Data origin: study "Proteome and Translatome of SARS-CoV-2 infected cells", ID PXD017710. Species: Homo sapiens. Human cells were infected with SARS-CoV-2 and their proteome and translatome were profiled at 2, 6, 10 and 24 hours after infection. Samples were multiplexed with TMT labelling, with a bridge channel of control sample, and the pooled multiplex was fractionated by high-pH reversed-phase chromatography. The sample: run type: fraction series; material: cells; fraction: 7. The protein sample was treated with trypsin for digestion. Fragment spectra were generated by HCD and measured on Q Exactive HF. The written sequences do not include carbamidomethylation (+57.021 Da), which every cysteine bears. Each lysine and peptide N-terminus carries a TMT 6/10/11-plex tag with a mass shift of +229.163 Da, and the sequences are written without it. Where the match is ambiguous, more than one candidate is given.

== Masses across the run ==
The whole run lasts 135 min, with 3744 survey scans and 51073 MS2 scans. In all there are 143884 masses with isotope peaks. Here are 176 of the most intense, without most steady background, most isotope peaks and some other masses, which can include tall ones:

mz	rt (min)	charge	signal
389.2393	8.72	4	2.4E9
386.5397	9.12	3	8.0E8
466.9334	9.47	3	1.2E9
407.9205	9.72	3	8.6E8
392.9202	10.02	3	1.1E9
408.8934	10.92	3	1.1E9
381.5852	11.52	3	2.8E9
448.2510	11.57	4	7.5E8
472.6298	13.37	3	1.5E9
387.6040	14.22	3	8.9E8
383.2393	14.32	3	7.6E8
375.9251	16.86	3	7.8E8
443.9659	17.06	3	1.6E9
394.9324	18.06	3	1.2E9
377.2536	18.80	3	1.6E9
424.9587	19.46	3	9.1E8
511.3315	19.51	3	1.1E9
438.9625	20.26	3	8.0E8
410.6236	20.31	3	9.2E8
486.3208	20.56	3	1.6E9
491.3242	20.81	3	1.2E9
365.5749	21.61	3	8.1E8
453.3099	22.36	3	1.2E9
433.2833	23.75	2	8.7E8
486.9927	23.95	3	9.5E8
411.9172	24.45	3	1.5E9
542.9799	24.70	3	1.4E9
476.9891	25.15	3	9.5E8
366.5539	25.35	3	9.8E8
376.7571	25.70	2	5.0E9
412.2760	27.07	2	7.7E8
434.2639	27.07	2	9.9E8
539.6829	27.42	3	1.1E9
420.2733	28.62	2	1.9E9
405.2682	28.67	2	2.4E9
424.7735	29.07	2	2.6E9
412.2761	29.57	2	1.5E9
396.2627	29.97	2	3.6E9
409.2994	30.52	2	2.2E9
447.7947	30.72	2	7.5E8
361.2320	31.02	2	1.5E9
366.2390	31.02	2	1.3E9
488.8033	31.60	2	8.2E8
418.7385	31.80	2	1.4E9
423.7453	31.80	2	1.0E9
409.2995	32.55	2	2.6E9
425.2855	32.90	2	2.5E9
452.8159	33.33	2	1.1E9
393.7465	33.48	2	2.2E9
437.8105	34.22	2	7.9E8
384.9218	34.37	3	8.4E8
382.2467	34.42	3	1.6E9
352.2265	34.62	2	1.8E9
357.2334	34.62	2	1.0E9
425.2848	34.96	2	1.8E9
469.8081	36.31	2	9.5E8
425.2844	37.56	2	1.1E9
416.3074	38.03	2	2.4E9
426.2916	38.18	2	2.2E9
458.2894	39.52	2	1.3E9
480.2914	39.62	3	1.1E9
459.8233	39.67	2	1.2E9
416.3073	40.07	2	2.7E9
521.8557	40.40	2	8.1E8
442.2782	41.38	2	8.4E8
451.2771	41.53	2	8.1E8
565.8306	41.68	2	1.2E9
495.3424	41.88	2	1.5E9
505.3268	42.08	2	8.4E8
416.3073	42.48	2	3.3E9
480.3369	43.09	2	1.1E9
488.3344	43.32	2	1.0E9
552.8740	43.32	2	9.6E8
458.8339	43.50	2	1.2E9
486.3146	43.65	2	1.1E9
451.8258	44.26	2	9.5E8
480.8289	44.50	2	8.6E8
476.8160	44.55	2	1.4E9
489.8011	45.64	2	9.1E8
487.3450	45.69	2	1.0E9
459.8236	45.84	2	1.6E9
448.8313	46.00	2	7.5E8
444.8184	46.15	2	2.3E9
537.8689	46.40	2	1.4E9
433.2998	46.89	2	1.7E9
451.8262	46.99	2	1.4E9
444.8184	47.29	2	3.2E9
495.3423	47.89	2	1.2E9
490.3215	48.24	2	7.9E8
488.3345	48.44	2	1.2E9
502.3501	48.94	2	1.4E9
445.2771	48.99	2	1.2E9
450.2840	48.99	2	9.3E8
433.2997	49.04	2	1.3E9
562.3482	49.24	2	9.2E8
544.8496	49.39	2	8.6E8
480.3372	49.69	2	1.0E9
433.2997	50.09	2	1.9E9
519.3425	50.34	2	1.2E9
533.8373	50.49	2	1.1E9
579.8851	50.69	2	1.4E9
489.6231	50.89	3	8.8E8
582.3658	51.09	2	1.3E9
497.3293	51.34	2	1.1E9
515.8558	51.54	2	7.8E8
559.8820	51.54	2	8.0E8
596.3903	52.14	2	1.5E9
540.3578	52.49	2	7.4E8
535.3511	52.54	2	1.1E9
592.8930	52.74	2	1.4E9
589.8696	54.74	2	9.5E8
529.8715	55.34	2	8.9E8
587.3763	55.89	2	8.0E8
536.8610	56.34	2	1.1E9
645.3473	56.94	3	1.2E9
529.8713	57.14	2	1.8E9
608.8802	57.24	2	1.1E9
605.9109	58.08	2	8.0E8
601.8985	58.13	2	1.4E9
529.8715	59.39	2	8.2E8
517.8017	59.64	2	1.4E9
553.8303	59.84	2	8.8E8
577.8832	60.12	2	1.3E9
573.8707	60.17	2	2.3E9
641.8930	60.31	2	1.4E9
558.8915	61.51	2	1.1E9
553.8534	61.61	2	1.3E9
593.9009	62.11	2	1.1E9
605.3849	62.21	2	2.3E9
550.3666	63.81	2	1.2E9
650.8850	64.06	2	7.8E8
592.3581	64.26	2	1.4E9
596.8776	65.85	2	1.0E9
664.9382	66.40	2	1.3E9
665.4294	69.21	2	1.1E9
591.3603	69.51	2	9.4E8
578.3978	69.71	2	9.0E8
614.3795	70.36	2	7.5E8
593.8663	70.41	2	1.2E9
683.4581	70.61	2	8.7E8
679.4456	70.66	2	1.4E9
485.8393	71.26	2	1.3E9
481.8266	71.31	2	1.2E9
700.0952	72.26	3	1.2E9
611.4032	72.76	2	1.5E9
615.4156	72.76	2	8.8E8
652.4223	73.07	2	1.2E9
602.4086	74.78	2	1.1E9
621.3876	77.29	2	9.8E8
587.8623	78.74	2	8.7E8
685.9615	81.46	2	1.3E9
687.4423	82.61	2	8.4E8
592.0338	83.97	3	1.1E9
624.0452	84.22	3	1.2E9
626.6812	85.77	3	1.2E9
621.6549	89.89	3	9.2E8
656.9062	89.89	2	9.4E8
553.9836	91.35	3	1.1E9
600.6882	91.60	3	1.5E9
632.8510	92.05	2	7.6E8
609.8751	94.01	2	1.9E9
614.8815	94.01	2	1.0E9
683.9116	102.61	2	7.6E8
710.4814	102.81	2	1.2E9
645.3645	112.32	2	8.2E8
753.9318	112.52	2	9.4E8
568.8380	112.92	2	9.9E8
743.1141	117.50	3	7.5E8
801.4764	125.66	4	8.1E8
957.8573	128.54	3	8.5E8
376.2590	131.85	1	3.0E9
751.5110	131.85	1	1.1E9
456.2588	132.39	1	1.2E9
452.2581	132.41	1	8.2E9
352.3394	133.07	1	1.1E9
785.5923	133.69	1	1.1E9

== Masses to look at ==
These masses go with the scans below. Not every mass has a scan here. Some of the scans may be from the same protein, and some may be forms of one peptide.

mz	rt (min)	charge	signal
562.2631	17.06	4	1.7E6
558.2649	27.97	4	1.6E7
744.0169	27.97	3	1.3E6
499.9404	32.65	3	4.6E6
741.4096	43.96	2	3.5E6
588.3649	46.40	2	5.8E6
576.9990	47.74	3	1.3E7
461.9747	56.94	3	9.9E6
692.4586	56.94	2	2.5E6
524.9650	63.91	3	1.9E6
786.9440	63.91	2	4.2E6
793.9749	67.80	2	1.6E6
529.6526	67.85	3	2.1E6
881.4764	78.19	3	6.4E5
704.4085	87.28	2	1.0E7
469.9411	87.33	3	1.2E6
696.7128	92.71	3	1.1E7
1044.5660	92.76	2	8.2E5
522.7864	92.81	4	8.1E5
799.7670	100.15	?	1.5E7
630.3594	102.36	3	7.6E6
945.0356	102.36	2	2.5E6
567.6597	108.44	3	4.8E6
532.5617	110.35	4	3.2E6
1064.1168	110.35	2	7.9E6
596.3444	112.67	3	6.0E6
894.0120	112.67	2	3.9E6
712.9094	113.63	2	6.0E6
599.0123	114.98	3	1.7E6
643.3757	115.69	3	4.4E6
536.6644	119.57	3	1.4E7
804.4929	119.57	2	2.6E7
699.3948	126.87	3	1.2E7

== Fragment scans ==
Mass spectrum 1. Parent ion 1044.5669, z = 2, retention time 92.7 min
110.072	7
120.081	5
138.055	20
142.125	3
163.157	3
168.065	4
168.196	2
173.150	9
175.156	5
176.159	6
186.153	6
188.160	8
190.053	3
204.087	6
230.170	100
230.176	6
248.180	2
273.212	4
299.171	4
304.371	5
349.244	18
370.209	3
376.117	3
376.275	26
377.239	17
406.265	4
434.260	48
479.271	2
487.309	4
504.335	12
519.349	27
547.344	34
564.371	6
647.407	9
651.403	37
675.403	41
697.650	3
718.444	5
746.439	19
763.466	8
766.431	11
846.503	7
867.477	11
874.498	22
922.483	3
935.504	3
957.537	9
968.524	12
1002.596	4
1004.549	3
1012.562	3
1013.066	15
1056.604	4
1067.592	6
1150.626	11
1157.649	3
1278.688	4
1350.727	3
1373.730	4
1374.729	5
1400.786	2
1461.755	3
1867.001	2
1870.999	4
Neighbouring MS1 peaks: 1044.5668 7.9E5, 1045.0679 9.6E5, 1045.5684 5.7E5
Match: FGIQAQM(+15.99)VTTDFQK - 0.99
Protein: Proteasome subunit beta type-3 (PSMB3, P49720)
Peak annotations: 120.08 [Imm-F] | 230.17 [tag ion] | 299.17 [int. GIQ] | 349.24 [a1] | 370.21 [int. GIQA] | 376.28 [y1] | 377.24 [b1] | 406.27 [a2] | 434.26 [b2] | 487.31 [y2-NH3] | 504.34 [y2] | 519.35 [a3] | 547.34 [b3] | 647.41 [a4] | 651.40 [y3] | 675.40 [b4] | 718.44 [a5] | 746.44 [b5] | 766.43 [y4] | 846.50 [a6] | 867.48 [y5] | 874.50 [b6] | 957.54 [b7-CH4SO] | 968.52 [y6] | 1012.56 [parent-CH4SO^2] | 1056.60 [b8-CH4SO] | 1067.59 [y7] | 1150.63 [y8-CH4SO] | 1157.65 [b9-CH4SO] | 1278.69 [y9-CH4SO] | 1373.73 [b11-CH4SO] | 1374.73 [b11-CH4SO isotope]

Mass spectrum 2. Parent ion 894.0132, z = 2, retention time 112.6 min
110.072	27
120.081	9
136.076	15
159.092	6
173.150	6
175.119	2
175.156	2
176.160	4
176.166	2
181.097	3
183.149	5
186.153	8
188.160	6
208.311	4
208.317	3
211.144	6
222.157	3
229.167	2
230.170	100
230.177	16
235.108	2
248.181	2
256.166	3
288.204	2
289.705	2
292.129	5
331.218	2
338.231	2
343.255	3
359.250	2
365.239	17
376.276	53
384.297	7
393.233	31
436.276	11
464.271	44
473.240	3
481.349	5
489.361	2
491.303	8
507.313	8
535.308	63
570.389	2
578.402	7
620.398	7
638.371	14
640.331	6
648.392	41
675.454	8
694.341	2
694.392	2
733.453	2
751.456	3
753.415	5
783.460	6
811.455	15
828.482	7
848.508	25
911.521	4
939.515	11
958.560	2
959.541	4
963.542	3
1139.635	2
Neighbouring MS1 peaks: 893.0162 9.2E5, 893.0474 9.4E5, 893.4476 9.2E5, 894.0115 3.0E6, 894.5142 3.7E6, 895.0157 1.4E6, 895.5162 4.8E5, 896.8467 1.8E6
Match: YAALYQPLFDK - 0.99
Protein: Nucleosome assembly protein 1-like 4 (NAP1L4, Q99733)
Peak annotations: 120.08 [Imm-F] | 136.08 [Imm-Y] | 183.15 [int. PL-CO] | 211.14 [int. PL] | 230.17 [tag ion] | 256.17 [int. AAL] | 292.13 [int. YQ] | 359.25 [y1-NH3] | 365.24 [a1] | 376.28 [y1] | 393.23 [b1] | 436.28 [a2] | 464.27 [b2] | 473.24 [int. PLFD] | 491.30 [y2] | 507.31 [a3] | 535.31 [b3] | 620.40 [a4] | 638.37 [y3] | 648.39 [b4] | 751.46 [y4] | 783.46 [a5] | 811.46 [b5] | 848.51 [y5] | 911.52 [a6] | 939.52 [b6] | 958.56 [y6-H2O] | 959.54 [y6-NH3] | 1139.64 [y7]

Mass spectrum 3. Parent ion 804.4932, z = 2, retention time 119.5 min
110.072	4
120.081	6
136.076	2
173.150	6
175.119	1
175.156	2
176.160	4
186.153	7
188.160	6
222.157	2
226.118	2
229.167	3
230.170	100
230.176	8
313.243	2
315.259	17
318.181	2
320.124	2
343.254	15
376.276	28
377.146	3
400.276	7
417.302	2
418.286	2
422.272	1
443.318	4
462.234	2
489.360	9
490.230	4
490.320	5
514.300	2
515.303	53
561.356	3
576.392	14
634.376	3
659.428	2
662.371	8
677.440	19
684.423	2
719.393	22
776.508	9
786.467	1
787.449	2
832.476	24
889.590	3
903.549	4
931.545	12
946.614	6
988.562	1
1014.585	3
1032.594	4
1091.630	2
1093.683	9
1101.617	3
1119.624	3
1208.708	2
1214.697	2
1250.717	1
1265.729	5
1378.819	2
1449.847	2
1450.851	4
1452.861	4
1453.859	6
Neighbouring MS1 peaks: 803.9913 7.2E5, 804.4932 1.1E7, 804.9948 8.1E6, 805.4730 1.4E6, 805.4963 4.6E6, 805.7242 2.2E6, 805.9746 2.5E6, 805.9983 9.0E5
Match: IGDFGLVTSLK - 0.99
Protein: Interferon-induced, double-stranded RNA-activated protein kinase (EIF2AK2, P19525)
Peak annotations: 120.08 [Imm-F] | 230.17 [tag ion] | 315.26 [a1] | 318.18 [int. FGL] | 320.12 [int. GDF] | 343.25 [b1] | 376.28 [y1] | 377.15 [int. GDFG] | 400.28 [b2] | 489.36 [y2] | 515.30 [b3] | 576.39 [y3] | 634.38 [a4] | 659.43 [y4-H2O] | 662.37 [b4] | 677.44 [y4] | 719.39 [b5] | 776.51 [y5] | 832.48 [b6] | 889.59 [y6] | 903.55 [a7] | 931.55 [b7] | 946.61 [y7] | 1014.59 [b8-H2O] | 1032.59 [b8] | 1091.63 [a9] | 1093.68 [y8] | 1101.62 [b9-H2O] | 1119.62 [b9] | 1208.71 [y9] | 1214.70 [b10-H2O] | 1265.73 [y10]

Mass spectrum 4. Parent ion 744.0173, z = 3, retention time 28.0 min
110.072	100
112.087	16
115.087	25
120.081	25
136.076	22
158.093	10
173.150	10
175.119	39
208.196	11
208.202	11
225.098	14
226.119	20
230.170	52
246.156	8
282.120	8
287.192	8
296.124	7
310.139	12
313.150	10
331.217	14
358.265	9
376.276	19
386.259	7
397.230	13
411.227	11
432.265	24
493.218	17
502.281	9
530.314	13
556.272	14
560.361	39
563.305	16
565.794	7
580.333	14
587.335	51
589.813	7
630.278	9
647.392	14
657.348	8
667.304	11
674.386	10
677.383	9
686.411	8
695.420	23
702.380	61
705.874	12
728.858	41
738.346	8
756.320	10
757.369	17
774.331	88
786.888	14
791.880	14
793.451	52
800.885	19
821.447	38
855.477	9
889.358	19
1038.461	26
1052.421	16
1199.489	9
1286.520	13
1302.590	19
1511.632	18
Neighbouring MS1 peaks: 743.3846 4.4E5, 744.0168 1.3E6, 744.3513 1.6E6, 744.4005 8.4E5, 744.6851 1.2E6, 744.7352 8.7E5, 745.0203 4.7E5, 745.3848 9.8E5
Match: TTMRPQSFYDGSHSCAR - 0.99
Protein: S-methyl-5'-thioadenosine phosphorylase (MTAP, Q13126)
Peak annotations: 110.07 [Imm-H] | 112.09 [Imm-R-NH3] | 120.08 [Imm-F] | 136.08 [Imm-Y] | 158.09 [y1-NH3] | 175.12 [y1] | 225.10 [int. SH] | 226.12 [int. PQ] | 230.17 [tag ion] | 246.16 [y2] | 282.12 [int. GSH] | 313.15 [int. PQS] | 331.22 [b1] | 432.27 [b2] | 493.22 [y4] | 563.31 [b3] | 589.81 [b8^2] | 630.28 [y5] | 702.38 [b4-NH3] | 728.86 [b10^2] | 738.35 [parent-NH3^3] | 756.32 [y13^2] | 757.37 [b11^2] | 774.33 [y7] | 791.88 [b12-H2O^2] | 800.89 [b12^2] | 889.36 [y8] | 1052.42 [y9] | 1199.49 [y10] | 1286.52 [y11] | 1511.63 [y13]

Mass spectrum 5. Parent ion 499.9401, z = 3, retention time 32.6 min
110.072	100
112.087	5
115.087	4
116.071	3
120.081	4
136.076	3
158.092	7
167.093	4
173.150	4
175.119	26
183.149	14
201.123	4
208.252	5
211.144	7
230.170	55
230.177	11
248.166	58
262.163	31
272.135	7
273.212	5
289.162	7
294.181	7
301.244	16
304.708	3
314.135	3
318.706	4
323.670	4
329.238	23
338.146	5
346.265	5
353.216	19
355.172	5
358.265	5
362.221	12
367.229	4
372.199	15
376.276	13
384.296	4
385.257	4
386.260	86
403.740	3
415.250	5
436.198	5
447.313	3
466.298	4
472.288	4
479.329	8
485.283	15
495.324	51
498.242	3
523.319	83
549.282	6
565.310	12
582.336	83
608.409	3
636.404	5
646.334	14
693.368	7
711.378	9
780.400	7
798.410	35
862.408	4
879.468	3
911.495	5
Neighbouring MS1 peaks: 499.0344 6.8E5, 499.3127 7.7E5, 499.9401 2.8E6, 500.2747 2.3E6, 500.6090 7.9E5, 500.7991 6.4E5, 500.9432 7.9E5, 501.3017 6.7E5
Match: VGHLSEPLM(+15.99)NR - 0.99
Protein: FAST kinase domain-containing protein 4 (TBRG4, Q969Z0)
Peak annotations: 110.07 [Imm-H] | 112.09 [Imm-R-NH3] | 158.09 [y1-NH3] | 175.12 [y1] | 183.15 [int. PL-CO] | 201.12 [int. LS] | 211.14 [int. PL] | 230.17 [tag ion] | 262.16 [b3^2] | 272.14 [y2-NH3] | 289.16 [y2] | 301.24 [a1] | 314.14 [int. SEP] | 318.71 [b4^2] | 323.67 [y5^2] | 329.24 [b1] | 353.22 [b5-H2O^2] | 358.27 [a2] | 362.22 [b5^2] | 372.20 [y3-CH4SO] | 386.26 [b2] | 436.20 [y3] | 485.28 [y4-CH4SO] | 495.32 [a3] | 523.32 [b3] | 549.28 [y4] | 582.34 [y5-CH4SO] | 608.41 [a4] | 636.40 [b4] | 646.33 [y5] | 711.38 [y6-CH4SO] | 798.41 [y7-CH4SO] | 862.41 [y7] | 911.50 [y8-CH4SO]

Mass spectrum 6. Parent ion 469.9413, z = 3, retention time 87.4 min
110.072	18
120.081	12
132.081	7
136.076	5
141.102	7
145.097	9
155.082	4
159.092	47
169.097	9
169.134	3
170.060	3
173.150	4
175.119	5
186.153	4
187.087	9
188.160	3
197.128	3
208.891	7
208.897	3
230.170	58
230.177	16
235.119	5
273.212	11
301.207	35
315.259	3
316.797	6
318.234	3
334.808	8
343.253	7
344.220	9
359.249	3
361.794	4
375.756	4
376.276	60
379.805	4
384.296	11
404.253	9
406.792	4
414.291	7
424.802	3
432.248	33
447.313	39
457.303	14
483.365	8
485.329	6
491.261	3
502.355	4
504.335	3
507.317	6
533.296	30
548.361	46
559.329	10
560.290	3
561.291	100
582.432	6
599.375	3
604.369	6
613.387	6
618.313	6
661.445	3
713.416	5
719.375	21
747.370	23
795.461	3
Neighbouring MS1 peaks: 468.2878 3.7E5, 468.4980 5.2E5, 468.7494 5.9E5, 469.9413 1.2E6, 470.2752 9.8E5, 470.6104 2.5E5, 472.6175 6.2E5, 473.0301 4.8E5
Match: AMEWITAK - 0.99
Protein: ATP-dependent 6-phosphofructokinase, platelet type (PFKP, Q01813)
Peak annotations: 159.09 [Imm-W] | 230.17 [tag ion] | 273.21 [a1] | 301.21 [b1] | 359.25 [y1-NH3] | 376.28 [y1] | 404.25 [a2] | 432.25 [b2] | 447.31 [y2] | 533.30 [a3] | 548.36 [y3] | 561.29 [b3] | 661.45 [y4] | 719.38 [a4] | 747.37 [b4]

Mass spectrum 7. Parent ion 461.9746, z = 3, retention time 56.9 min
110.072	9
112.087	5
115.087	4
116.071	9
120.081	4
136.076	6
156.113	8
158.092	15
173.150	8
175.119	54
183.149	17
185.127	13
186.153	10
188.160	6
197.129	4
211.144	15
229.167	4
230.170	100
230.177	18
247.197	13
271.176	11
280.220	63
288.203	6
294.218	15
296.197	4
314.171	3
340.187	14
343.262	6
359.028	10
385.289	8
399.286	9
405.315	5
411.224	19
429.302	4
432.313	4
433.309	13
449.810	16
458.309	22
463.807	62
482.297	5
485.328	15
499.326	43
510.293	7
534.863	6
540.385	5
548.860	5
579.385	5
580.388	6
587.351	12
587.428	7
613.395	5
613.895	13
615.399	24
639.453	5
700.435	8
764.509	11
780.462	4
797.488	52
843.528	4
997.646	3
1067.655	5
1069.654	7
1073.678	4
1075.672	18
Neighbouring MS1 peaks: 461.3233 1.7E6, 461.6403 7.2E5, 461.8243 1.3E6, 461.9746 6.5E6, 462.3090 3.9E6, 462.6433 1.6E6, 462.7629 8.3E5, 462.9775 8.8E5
Match: KPLEAVLR - 0.99
Protein: Metastasis-associated protein MTA1 (MTA1, Q13330)
Peak annotations: 112.09 [Imm-R-NH3] | 158.09 [y1-NH3] | 175.12 [y1] | 230.17 [tag ion] | 271.18 [y2-NH3] | 288.20 [y2] | 294.22 [b1^2] | 314.17 [int. LEA] | 340.19 [int. PLE] | 399.29 [b3^2] | 411.22 [int. PLEA] | 458.31 [y4] | 463.81 [b4^2] | 499.33 [b5^2] | 510.29 [int. PLEAV] | 548.86 [b6^2] | 587.35 [y5] | 587.43 [b1] | 700.44 [y6] | 780.46 [y7-NH3] | 797.49 [y7] | 997.65 [b5]

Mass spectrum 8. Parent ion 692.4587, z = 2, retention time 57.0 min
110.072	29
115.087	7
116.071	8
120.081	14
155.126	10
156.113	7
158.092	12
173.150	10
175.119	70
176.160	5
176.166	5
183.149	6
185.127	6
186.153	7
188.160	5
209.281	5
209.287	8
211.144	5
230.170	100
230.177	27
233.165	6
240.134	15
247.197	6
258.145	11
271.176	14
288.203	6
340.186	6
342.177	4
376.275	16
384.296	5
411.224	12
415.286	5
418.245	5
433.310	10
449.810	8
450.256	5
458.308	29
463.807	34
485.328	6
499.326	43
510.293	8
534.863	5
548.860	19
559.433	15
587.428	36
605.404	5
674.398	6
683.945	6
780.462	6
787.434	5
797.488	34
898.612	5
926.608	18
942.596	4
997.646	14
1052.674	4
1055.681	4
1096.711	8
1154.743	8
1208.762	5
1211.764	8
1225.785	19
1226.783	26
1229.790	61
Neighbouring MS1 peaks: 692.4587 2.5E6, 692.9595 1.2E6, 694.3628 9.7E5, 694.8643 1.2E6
The same neutral mass as scan 7, in a different charge state and at about the same time. Shared peaks include scan 7's b4^2, b5, b5^2, b6^2, y1, y2, y4 and y7.
Match: KPLEAVLR - 0.85; none of these - 0.15
Protein: Metastasis-associated protein MTA1 (MTA1, Q13330)
Peak annotations: 158.09 [y1-NH3] | 175.12 [y1] | 230.17 [tag ion] | 271.18 [y2-NH3] | 288.20 [y2] | 340.19 [int. PLE] | 411.22 [int. PLEA] | 458.31 [y4] | 463.81 [b4^2] | 499.33 [b5^2] | 510.29 [int. PLEAV] | 548.86 [b6^2] | 559.43 [a1] | 587.43 [b1] | 605.40 [b7^2] | 683.95 [parent-NH3^2] | 780.46 [y7-NH3] | 797.49 [y7] | 898.61 [a4] | 926.61 [b4] | 997.65 [b5] | 1096.71 [b6]

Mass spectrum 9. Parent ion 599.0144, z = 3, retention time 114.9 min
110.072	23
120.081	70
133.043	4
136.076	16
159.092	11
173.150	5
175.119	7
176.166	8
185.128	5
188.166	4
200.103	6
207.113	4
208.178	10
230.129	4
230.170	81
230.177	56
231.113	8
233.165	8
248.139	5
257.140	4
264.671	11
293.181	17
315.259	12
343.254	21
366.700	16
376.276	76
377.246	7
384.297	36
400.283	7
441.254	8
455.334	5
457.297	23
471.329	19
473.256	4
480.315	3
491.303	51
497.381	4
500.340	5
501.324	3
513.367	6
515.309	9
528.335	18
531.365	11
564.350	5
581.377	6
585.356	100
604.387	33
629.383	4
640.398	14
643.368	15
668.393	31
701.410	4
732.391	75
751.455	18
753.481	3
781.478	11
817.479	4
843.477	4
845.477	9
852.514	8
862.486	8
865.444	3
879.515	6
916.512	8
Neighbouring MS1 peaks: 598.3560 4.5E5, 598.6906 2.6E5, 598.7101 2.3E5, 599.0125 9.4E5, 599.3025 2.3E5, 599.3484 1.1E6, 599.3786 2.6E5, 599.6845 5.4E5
Match: INAGM(+15.99)LAQFIDK - 0.99
Protein: Replication protein A 14 kDa subunit (RPA3, P35244)
Peak annotations: 120.08 [Imm-F] | 185.13 [int. LA] | 200.10 [int. AQ] | 230.17 [tag ion] | 315.26 [a1] | 343.25 [b1] | 376.28 [y1] | 457.30 [b2] | 491.30 [y2] | 500.34 [a3] | 528.34 [b3] | 585.36 [b4] | 604.39 [y3] | 668.39 [b5-CH4SO] | 732.39 [b5] | 751.46 [y4] | 781.48 [b6-CH4SO] | 817.48 [a6] | 845.48 [b6] | 852.51 [b7-CH4SO] | 862.49 [y5-NH3] | 879.52 [y5] | 916.51 [b7]

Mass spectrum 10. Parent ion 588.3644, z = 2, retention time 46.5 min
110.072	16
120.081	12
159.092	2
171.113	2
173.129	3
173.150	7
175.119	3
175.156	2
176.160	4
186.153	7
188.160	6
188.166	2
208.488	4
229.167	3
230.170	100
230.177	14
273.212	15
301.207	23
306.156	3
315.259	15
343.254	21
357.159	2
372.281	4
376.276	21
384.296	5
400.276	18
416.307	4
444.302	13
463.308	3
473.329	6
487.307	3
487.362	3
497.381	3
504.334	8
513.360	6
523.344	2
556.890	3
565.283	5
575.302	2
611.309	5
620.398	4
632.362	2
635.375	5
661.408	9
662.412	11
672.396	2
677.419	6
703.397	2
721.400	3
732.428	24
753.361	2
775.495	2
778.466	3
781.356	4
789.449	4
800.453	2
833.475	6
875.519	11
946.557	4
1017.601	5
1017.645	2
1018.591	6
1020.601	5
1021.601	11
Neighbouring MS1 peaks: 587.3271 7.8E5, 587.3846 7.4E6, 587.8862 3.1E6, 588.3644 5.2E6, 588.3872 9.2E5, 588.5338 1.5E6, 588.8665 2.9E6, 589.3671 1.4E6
Match: APTGPFK - 0.99
Protein: Tropomodulin-1 (TMOD1, P28289)
Peak annotations: 120.08 [Imm-F] | 230.17 [tag ion] | 273.21 [a1] | 301.21 [b1] | 376.28 [y1] | 523.34 [y2] | 620.40 [y3] | 635.38 [b5-H2O] | 677.42 [y4] | 778.47 [y5] | 800.45 [b6] | 875.52 [y6]

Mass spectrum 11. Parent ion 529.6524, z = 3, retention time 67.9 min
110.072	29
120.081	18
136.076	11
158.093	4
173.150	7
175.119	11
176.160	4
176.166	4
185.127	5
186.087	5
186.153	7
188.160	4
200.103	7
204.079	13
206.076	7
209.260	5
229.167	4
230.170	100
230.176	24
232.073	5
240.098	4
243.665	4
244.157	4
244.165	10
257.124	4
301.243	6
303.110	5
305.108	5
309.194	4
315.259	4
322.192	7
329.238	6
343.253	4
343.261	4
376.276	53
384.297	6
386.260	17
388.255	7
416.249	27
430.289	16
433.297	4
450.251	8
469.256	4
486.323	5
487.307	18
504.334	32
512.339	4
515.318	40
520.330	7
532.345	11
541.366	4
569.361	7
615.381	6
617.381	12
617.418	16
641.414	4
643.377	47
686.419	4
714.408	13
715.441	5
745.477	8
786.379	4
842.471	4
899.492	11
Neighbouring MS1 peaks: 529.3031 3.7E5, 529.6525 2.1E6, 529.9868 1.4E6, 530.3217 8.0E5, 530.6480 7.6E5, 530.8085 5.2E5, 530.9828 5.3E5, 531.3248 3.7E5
Match: WVQAQGALQK - 0.99
Protein: HAUS augmin-like complex subunit 5 (HAUS5, O94927)
Peak annotations: 230.17 [tag ion] | 244.16 [y2-NH3^2] | 257.12 [int. AQG] | 376.28 [y1] | 388.26 [a1] | 416.25 [b1] | 486.32 [y2-H2O] | 487.31 [y2-NH3] | 504.33 [y2] | 515.32 [b2] | 615.38 [a3] | 617.42 [y3] | 643.38 [b3] | 686.42 [a4] | 714.41 [b4] | 745.48 [y5] | 842.47 [b5] | 899.49 [b6]

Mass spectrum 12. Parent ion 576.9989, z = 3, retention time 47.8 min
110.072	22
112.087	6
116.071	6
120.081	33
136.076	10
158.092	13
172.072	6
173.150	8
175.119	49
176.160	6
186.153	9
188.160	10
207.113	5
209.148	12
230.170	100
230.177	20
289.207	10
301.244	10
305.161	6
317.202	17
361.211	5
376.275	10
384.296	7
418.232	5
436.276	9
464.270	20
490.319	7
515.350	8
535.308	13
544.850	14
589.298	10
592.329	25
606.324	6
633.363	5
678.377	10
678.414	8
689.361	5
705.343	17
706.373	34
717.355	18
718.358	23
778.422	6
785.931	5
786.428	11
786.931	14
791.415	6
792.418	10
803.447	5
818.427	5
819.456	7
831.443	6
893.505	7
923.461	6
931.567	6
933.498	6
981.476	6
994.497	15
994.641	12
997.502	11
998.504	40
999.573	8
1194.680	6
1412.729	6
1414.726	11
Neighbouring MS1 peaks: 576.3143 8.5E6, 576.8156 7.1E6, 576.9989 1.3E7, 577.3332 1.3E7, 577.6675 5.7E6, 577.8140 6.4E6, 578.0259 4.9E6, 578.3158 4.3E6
Match: SFAGNLNTYKR - 0.99
Protein: ATP-dependent 6-phosphofructokinase, platelet type (PFKP, Q01813)
Peak annotations: 112.09 [Imm-R-NH3] | 120.08 [Imm-F] | 136.08 [Imm-Y] | 158.09 [y1-NH3] | 175.12 [y1] | 230.17 [tag ion] | 289.21 [a1] | 317.20 [b1] | 436.28 [a2] | 464.27 [b2] | 515.35 [y2-NH3] | 535.31 [b3] | 592.33 [b4] | 633.36 [y9^2] | 678.38 [a5] | 678.41 [y3-NH3] | 706.37 [b5] | 819.46 [b6] | 893.51 [y5-NH3] | 933.50 [b7] | 1194.68 [y8]

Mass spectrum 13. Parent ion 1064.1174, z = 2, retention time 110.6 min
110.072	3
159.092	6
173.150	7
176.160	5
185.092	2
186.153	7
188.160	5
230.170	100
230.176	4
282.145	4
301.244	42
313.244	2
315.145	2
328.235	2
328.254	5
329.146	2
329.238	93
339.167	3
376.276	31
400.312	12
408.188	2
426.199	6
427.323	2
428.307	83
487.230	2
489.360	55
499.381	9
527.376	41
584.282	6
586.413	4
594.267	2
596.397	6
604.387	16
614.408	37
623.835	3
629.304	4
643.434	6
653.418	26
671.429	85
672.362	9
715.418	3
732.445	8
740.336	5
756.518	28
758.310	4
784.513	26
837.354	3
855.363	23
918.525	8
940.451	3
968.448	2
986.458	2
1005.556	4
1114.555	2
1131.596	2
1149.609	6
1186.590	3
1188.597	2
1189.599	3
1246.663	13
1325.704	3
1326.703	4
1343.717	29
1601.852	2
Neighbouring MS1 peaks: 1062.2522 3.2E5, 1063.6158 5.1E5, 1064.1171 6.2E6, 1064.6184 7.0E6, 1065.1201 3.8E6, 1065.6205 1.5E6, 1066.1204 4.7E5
Match: VVVSGLPPSGSWQDLK - 0.99
Protein: Serine/arginine-rich splicing factor 1 (SRSF1, Q07955)
Peak annotations: 159.09 [Imm-W] | 185.09 [int. PS] | 230.17 [tag ion] | 282.15 [int. PPS] | 301.24 [a1] | 315.15 [int. WQ] | 329.15 [int. PSGS] | 329.24 [b1] | 339.17 [int. PPSG] | 376.28 [y1] | 400.31 [a2] | 426.20 [int. PPSGS] | 428.31 [b2] | 489.36 [y2] | 499.38 [a3] | 527.38 [b3] | 586.41 [a4] | 596.40 [b4-H2O] | 604.39 [y3] | 614.41 [b4] | 623.84 [y9^2] | 643.43 [a5] | 653.42 [b5-H2O] | 671.43 [b5] | 672.36 [y10^2] | 715.42 [y4-NH3] | 732.45 [y4] | 756.52 [a6] | 784.51 [b6] | 918.53 [y5] | 1005.56 [y6] | 1131.60 [y8-H2O] | 1149.61 [y8] | 1246.66 [y9] | 1325.70 [y10-H2O] | 1326.70 [y10-H2O isotope] | 1343.72 [y10]

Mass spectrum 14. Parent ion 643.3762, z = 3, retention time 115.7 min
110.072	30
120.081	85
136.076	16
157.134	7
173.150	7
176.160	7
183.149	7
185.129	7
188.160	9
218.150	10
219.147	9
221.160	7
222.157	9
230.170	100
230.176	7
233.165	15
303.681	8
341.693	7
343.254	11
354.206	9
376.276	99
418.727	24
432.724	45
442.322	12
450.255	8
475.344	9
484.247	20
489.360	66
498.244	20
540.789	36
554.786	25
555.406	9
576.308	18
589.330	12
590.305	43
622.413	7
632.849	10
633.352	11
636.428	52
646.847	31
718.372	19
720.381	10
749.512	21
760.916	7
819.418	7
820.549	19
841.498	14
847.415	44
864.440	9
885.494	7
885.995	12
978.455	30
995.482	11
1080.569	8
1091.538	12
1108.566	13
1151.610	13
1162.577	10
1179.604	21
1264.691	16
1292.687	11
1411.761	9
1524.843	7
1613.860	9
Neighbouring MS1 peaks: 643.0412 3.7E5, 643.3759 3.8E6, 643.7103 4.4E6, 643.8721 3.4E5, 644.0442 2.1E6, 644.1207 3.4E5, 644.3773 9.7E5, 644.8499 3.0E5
Match: YGREEMLALFLK - 0.99
Protein: GRB10-interacting GYF protein 2 (GIGYF2, Q6Y7W6)
Peak annotations: 120.08 [Imm-F] | 136.08 [Imm-Y] | 157.13 [int. LA-CO] | 185.13 [int. LA] | 230.17 [tag ion] | 303.68 [b3^2] | 376.28 [y1] | 432.72 [b5^2] | 450.26 [b2] | 489.36 [y2] | 498.24 [b6^2] | 554.79 [b7^2] | 589.33 [b3-NH3] | 590.31 [b8^2] | 636.43 [y3] | 646.85 [b9^2] | 718.37 [b4-NH3] | 720.38 [b10^2] | 749.51 [y4] | 820.55 [y5] | 847.42 [b5-NH3] | 864.44 [b5] | 978.46 [b6-NH3] | 995.48 [b6] | 1080.57 [a7] | 1091.54 [b7-NH3] | 1108.57 [b7] | 1151.61 [a8] | 1162.58 [b8-NH3] | 1179.60 [b8] | 1264.69 [a9] | 1292.69 [b9]

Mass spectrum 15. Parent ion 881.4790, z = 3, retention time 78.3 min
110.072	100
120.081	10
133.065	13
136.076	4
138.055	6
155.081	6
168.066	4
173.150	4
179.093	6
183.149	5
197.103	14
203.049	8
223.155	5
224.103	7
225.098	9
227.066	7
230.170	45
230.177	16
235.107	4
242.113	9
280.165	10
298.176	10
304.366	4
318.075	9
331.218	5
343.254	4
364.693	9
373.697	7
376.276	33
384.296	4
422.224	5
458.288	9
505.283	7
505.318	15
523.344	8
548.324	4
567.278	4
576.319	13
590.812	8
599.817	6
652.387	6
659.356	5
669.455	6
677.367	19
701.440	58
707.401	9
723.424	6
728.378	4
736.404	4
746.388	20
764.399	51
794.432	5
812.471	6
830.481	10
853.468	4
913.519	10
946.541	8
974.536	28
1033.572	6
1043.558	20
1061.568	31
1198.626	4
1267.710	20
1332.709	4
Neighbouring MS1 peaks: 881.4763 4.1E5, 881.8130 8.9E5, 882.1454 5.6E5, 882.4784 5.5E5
Match: TSSATSPISHLPGSLM(+15.99)EPVEK - 0.90; TSSATSPISHLP(+15.99)GSLMEPVEK - 0.05
The fragments leave the site open.
Protein: FAST kinase domain-containing protein 4 (TBRG4, Q969Z0)
Peak annotations, assuming the first: 110.07 [Imm-H] | 155.08 [int. PG] | 197.10 [int. SH-CO] | 224.10 [int. PGS-H2O] | 225.10 [int. SH] | 230.17 [tag ion] | 242.11 [int. PGS] | 280.17 [int. SPI-H2O] | 298.18 [int. SPI] | 331.22 [b1] | 376.28 [y1] | 505.28 [b3] | 505.32 [y2] | 548.32 [a4] | 576.32 [b4] | 590.81 [b10-H2O^2] | 599.82 [b10^2] | 659.36 [b5-H2O] | 677.37 [b5] | 701.44 [y4] | 736.40 [a6] | 746.39 [b6-H2O] | 764.40 [b6] | 812.47 [y5-H2O] | 830.48 [y5] | 913.52 [y6-CH4SO] | 946.54 [a8] | 974.54 [b8] | 1033.57 [a9] | 1043.56 [b9-H2O] | 1061.57 [b9] | 1198.63 [b10] | 1267.71 [y10-CH4SO]

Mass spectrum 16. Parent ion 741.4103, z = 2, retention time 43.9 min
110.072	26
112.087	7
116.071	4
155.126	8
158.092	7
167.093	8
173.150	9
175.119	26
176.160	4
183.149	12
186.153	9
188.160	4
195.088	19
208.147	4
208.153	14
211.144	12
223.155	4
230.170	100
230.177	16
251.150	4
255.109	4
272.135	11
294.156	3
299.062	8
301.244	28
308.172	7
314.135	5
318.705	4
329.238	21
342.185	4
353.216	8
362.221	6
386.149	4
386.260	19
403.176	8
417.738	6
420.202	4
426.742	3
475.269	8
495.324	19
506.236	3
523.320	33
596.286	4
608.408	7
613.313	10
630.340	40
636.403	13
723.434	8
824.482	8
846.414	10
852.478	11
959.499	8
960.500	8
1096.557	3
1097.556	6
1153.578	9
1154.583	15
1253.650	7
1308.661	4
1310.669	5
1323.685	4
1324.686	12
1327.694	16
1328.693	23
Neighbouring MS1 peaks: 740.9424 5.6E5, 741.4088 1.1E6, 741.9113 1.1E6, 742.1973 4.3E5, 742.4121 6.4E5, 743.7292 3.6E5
Compared with scan 5, the neutral mass is about 15.99 Da lighter. Recurring here: that scan's b1, b2, b3, b4, b5^2 and y1. Shifted by that mass: scan 5's y3 to 420.20, y5 to 630.34, y7 to 846.41.
Match: VGHLSEPLMNR - 0.99
Protein: FAST kinase domain-containing protein 4 (TBRG4, Q969Z0)
Peak annotations: 110.07 [Imm-H] | 112.09 [Imm-R-NH3] | 158.09 [y1-NH3] | 167.09 [int. GH-CO] | 175.12 [y1] | 183.15 [int. PL-CO] | 195.09 [int. GH] | 211.14 [int. PL] | 223.16 [int. HL-CO] | 230.17 [tag ion] | 251.15 [int. HL] | 272.14 [y2-NH3] | 301.24 [a1] | 308.17 [int. GHL] | 314.14 [int. SEP] | 329.24 [b1] | 342.19 [int. PLM] | 353.22 [b5-H2O^2] | 362.22 [b5^2] | 386.26 [b2] | 403.18 [y3-NH3] | 417.74 [b6-H2O^2] | 420.20 [y3] | 426.74 [b6^2] | 475.27 [b7^2] | 495.32 [a3] | 523.32 [b3] | 608.41 [a4] | 613.31 [y5-NH3] | 630.34 [y5] | 636.40 [b4] | 723.43 [b5] | 824.48 [a6] | 846.41 [y7] | 852.48 [b6] | 959.50 [y8] | 960.50 [y8 isotope] | 1096.56 [y9] | 1153.58 [y10]

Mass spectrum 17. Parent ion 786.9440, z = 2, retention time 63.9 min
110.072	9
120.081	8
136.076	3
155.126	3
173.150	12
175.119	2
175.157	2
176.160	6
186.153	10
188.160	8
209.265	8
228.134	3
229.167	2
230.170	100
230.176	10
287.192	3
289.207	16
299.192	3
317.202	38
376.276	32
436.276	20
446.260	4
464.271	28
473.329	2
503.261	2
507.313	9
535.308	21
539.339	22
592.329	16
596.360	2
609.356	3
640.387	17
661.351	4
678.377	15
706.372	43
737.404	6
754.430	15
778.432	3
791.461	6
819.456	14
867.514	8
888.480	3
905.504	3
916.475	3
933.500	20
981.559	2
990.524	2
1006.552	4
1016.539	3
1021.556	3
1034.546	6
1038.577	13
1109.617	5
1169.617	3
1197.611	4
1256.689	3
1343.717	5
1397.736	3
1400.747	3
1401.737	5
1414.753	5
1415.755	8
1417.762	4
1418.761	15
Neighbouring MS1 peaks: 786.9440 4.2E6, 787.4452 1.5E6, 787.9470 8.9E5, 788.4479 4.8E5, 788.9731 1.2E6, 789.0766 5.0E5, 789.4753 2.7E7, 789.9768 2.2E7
Relative to scan 12, this peptide measures about 156.10 Da lighter. Recurring here: scan 12's b1, b2, b3, b4, b5, b6 and b7. Moved by the same mass: scan 12's y8 to 1038.58 (y7 here).
Match: SFAGNLNTYK - 0.99
Protein: ATP-dependent 6-phosphofructokinase, platelet type (PFKP, Q01813)
Peak annotations: 120.08 [Imm-F] | 136.08 [Imm-Y] | 228.13 [int. NL] | 230.17 [tag ion] | 289.21 [a1] | 317.20 [b1] | 376.28 [y1] | 436.28 [a2] | 446.26 [b2-H2O] | 464.27 [b2] | 507.31 [a3] | 535.31 [b3] | 539.34 [y2] | 592.33 [b4] | 640.39 [y3] | 678.38 [a5] | 706.37 [b5] | 737.40 [y4-NH3] | 754.43 [y4] | 778.43 [parent-NH3^2] | 791.46 [a6] | 819.46 [b6] | 867.51 [y5] | 905.50 [a7] | 916.48 [b7-NH3] | 933.50 [b7] | 981.56 [y6] | 1006.55 [a8] | 1016.54 [b8-H2O] | 1021.56 [y7-NH3] | 1034.55 [b8] | 1038.58 [y7] | 1109.62 [y8] | 1169.62 [a9] | 1197.61 [b9] | 1256.69 [y9]

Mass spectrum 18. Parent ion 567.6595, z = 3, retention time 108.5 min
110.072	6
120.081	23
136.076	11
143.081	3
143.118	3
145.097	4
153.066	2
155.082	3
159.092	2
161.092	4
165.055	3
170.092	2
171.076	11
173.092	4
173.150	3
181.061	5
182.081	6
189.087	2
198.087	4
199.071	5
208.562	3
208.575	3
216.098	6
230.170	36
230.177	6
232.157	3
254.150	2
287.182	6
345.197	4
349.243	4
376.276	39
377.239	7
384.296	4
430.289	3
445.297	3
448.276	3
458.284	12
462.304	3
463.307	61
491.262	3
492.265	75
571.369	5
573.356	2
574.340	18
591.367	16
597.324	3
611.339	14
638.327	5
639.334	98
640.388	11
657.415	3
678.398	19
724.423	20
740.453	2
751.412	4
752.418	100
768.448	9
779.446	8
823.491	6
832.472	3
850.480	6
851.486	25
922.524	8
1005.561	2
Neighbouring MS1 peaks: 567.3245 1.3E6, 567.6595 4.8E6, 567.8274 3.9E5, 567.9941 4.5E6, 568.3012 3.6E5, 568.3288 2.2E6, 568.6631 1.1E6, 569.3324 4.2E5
Match: FDFLVATSQSK - 0.99
Protein: Synergin gamma (SYNRG, Q9UMZ2)
Peak annotations: 120.08 [Imm-F] | 145.10 [int. AT-CO] | 155.08 [int. AT-H2O] | 161.09 [int. TS-CO] | 171.08 [int. TS-H2O] | 173.09 [int. AT] | 189.09 [int. TS] | 198.09 [int. SQ-H2O] | 216.10 [int. SQ] | 230.17 [tag ion] | 232.16 [y2^2] | 287.18 [y3-H2O^2] | 349.24 [a1] | 376.28 [y1] | 377.24 [b1] | 445.30 [y2-H2O] | 463.31 [y2] | 492.27 [b2] | 573.36 [y3-H2O] | 574.34 [y3-NH3] | 591.37 [y3] | 611.34 [a3] | 639.33 [b3] | 678.40 [y4] | 724.42 [a4] | 752.42 [b4] | 779.45 [y5] | 823.49 [a5] | 832.47 [y6-H2O] | 850.48 [y6] | 851.49 [b5] | 922.52 [b6] | 1005.56 [b7-H2O]

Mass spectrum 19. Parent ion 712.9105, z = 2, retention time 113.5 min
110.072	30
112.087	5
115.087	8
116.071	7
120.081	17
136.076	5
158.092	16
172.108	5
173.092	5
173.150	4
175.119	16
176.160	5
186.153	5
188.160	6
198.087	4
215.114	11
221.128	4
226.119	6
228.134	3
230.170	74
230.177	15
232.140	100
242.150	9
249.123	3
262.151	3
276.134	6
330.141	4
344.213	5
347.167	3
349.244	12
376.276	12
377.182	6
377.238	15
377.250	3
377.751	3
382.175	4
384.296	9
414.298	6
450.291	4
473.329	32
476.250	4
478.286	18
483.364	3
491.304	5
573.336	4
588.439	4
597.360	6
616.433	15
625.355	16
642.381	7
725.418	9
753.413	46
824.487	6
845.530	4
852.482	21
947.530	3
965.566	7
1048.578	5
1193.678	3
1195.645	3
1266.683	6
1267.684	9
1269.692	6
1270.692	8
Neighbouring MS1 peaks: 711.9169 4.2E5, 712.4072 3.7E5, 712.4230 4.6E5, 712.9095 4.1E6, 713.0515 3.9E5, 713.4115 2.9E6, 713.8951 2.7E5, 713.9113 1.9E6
Match: FTFQVIIDGR - 0.99
Protein: Interferon-induced, double-stranded RNA-activated protein kinase (EIF2AK2, P19525)
Peak annotations: 112.09 [Imm-R-NH3] | 120.08 [Imm-F] | 158.09 [y1-NH3] | 175.12 [y1] | 215.11 [y2-NH3] | 221.13 [int. TF-CO] | 228.13 [int. QV] | 230.17 [tag ion] | 232.14 [y2] | 249.12 [int. TF] | 276.13 [int. FQ] | 330.14 [y3-NH3] | 347.17 [y3] | 349.24 [a1] | 377.18 [int. TFQ] | 377.24 [b1] | 450.29 [a2] | 476.25 [int. TFQV] | 478.29 [b2] | 573.34 [y5] | 597.36 [a3] | 625.36 [b3] | 725.42 [a4] | 753.41 [b4] | 824.49 [a5] | 852.48 [b5] | 947.53 [y8] | 965.57 [b6] | 1048.58 [y9] | 1193.68 [b8]

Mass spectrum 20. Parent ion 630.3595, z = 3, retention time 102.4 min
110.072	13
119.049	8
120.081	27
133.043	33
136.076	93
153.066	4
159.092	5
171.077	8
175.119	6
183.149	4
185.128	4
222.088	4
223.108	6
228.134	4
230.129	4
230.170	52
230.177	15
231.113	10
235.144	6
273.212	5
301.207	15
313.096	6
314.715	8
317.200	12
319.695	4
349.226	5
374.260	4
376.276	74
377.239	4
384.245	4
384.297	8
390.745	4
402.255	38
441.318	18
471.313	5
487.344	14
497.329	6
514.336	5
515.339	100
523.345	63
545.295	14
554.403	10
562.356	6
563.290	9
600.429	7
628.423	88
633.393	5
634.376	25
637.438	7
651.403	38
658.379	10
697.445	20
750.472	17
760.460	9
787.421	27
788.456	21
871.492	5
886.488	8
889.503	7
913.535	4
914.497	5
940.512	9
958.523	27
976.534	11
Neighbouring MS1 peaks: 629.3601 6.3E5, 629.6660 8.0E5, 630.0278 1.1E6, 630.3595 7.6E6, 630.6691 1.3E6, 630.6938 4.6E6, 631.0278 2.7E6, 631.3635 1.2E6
Match: ATILCTSYVQFK - 0.99
Protein: Replication protein A 14 kDa subunit (RPA3, P35244)
Peak annotations: 120.08 [Imm-F] | 133.04 [Imm-C(cam)] | 136.08 [Imm-Y] | 228.13 [int. VQ] | 230.17 [tag ion] | 273.21 [a1] | 301.21 [b1] | 374.26 [a2] | 376.28 [y1] | 384.25 [b2-H2O] | 402.26 [b2] | 487.34 [a3] | 497.33 [b3-H2O] | 515.34 [b3] | 523.35 [y2] | 600.43 [a4] | 628.42 [b4] | 633.39 [y3-H2O] | 634.38 [y3-NH3] | 651.40 [y3] | 750.47 [y4] | 760.46 [a5] | 788.46 [b5] | 871.49 [b6-H2O] | 889.50 [b6] | 913.54 [y5] | 958.52 [b7-H2O] | 976.53 [b7]

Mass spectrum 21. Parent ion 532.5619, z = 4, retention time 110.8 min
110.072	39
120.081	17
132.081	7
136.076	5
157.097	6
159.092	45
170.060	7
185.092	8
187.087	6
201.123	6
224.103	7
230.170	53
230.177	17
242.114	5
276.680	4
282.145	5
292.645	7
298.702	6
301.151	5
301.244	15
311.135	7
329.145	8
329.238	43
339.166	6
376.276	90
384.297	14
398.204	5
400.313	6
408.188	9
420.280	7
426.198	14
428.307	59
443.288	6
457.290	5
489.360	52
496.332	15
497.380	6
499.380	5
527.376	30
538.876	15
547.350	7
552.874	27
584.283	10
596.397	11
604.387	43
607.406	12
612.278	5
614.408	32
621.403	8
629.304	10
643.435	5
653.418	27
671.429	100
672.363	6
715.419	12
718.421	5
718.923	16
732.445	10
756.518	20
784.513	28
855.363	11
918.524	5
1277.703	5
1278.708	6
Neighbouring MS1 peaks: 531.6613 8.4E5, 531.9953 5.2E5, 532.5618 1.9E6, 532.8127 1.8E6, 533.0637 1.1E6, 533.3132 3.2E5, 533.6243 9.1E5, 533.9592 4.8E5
Same neutral mass as scan 13, in a different charge state and at about the same time. Recurring here: that scan's b5, b6, y1, y2, y3, y4, y5 and y10^2.
Match: VVVSGLPPSGSWQDLK - 0.99
Protein: Serine/arginine-rich splicing factor 1 (SRSF1, Q07955)
Peak annotations: 157.10 [int. PS-CO] | 159.09 [Imm-W] | 185.09 [int. PS] | 224.10 [int. PSG-H2O] | 230.17 [tag ion] | 242.11 [int. PSG] | 282.15 [int. PPS] | 301.24 [a1] | 329.15 [int. PSGS] | 329.24 [b1] | 339.17 [int. PPSG] | 376.28 [y1] | 400.31 [a2] | 426.20 [int. PPSGS] | 428.31 [b2] | 489.36 [y2] | 499.38 [a3] | 527.38 [b3] | 596.40 [b4-H2O] | 604.39 [y3] | 612.28 [int. PPSGSW] | 614.41 [b4] | 643.44 [a5] | 653.42 [b5-H2O] | 671.43 [b5] | 672.36 [y10^2] | 715.42 [y4-NH3] | 732.45 [y4] | 756.52 [a6] | 784.51 [b6] | 918.52 [y5]

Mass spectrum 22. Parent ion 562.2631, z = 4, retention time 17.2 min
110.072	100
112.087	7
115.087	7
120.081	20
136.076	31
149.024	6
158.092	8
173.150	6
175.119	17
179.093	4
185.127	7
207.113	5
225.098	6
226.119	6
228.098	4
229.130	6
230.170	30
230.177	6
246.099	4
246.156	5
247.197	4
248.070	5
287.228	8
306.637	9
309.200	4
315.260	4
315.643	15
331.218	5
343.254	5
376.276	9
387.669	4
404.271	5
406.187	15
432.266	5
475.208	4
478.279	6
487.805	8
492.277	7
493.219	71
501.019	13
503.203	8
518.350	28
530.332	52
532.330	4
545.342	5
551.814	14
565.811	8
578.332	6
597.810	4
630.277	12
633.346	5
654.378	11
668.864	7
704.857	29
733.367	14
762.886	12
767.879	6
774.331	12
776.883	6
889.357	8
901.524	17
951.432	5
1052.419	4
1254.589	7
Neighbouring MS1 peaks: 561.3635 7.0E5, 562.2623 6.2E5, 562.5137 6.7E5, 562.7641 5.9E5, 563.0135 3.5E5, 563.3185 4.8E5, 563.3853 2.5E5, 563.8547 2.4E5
Compared with scan 4, the neutral mass is about 15.99 Da heavier. Shared peaks include that scan's b2, y1, y2, y4, y5, y7, y8 and y9. Moved by the same mass, divided by the ion's charge: that scan's b8^2 to 597.81.
Match: TTM(+15.99)RPQSFYDGSHSCAR - 0.99
Protein: S-methyl-5'-thioadenosine phosphorylase (MTAP, Q13126)
Peak annotations: 110.07 [Imm-H] | 112.09 [Imm-R-NH3] | 120.08 [Imm-F] | 136.08 [Imm-Y] | 158.09 [y1-NH3] | 175.12 [y1] | 225.10 [int. SH] | 226.12 [int. PQ] | 229.13 [y2-NH3] | 230.17 [tag ion] | 246.16 [y2] | 248.07 [int. SC] | 306.64 [y5-H2O^2] | 315.64 [y5^2] | 331.22 [b1] | 387.67 [y7^2] | 404.27 [a2] | 406.19 [y3] | 432.27 [b2] | 475.21 [y4-H2O] | 493.22 [y4] | 597.81 [b8^2] | 630.28 [y5] | 774.33 [y7] | 889.36 [y8] | 1052.42 [y9]

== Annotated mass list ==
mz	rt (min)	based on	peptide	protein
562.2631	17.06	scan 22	TTM(+15.99)RPQSFYDGSHSCAR	MTAP
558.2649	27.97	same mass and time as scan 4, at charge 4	TTMRPQSFYDGSHSCAR	MTAP
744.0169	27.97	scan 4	TTMRPQSFYDGSHSCAR	MTAP
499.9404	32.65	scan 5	VGHLSEPLM(+15.99)NR	TBRG4
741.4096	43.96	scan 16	VGHLSEPLMNR	TBRG4
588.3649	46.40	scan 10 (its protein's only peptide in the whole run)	APTGPFK	TMOD1 (rests on one peptide)
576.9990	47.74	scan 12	SFAGNLNTYKR	PFKP
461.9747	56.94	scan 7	KPLEAVLR	MTA1
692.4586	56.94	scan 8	KPLEAVLR	MTA1
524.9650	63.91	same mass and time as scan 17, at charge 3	SFAGNLNTYK	PFKP
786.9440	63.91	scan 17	SFAGNLNTYK	PFKP
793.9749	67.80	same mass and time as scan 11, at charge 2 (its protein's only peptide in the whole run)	WVQAQGALQK	HAUS5 (rests on one peptide)
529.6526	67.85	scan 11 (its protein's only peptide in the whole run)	WVQAQGALQK	HAUS5 (rests on one peptide)
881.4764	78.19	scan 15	TSSATSPISHLPGSLM(+15.99)EPVEK (site uncertain)	TBRG4
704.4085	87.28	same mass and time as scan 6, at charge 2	AMEWITAK	PFKP
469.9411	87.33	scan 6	AMEWITAK	PFKP
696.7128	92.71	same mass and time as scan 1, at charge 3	FGIQAQM(+15.99)VTTDFQK	PSMB3
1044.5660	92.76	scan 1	FGIQAQM(+15.99)VTTDFQK	PSMB3
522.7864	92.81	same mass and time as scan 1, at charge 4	FGIQAQM(+15.99)VTTDFQK	PSMB3
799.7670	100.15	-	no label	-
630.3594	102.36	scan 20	ATILCTSYVQFK	RPA3
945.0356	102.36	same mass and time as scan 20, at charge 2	ATILCTSYVQFK	RPA3
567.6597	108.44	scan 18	FDFLVATSQSK	SYNRG
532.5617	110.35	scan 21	VVVSGLPPSGSWQDLK	SRSF1
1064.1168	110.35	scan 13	VVVSGLPPSGSWQDLK	SRSF1
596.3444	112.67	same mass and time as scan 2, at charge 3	YAALYQPLFDK	NAP1L4
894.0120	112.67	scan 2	YAALYQPLFDK	NAP1L4
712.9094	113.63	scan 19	FTFQVIIDGR	EIF2AK2
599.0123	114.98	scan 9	INAGM(+15.99)LAQFIDK	RPA3
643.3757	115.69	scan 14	YGREEMLALFLK	GIGYF2
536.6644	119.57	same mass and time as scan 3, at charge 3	IGDFGLVTSLK	EIF2AK2
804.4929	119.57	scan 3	IGDFGLVTSLK	EIF2AK2
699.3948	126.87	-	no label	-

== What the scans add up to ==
- Scans 3 and 19: 2 peptides of Interferon-induced, double-stranded RNA-activated protein kinase (EIF2AK2, P19525). These scans cover residues 41-50 and 430-440 of its 551 residues.
- Scans 5, 15 and 16: 2 peptides of FAST kinase domain-containing protein 4 (TBRG4, Q969Z0). These scans cover residues 40-60 and 231-241 of its 631 residues.
- Scans 6, 12 and 17: 3 peptides of ATP-dependent 6-phosphofructokinase, platelet type (PFKP, Q01813). These scans cover residues 386-396 and 693-700 of its 784 residues.
- Scans 9 and 20: 2 peptides of Replication protein A 14 kDa subunit (RPA3, P35244). These scans cover residues 12-23 and 77-88 of its 121 residues.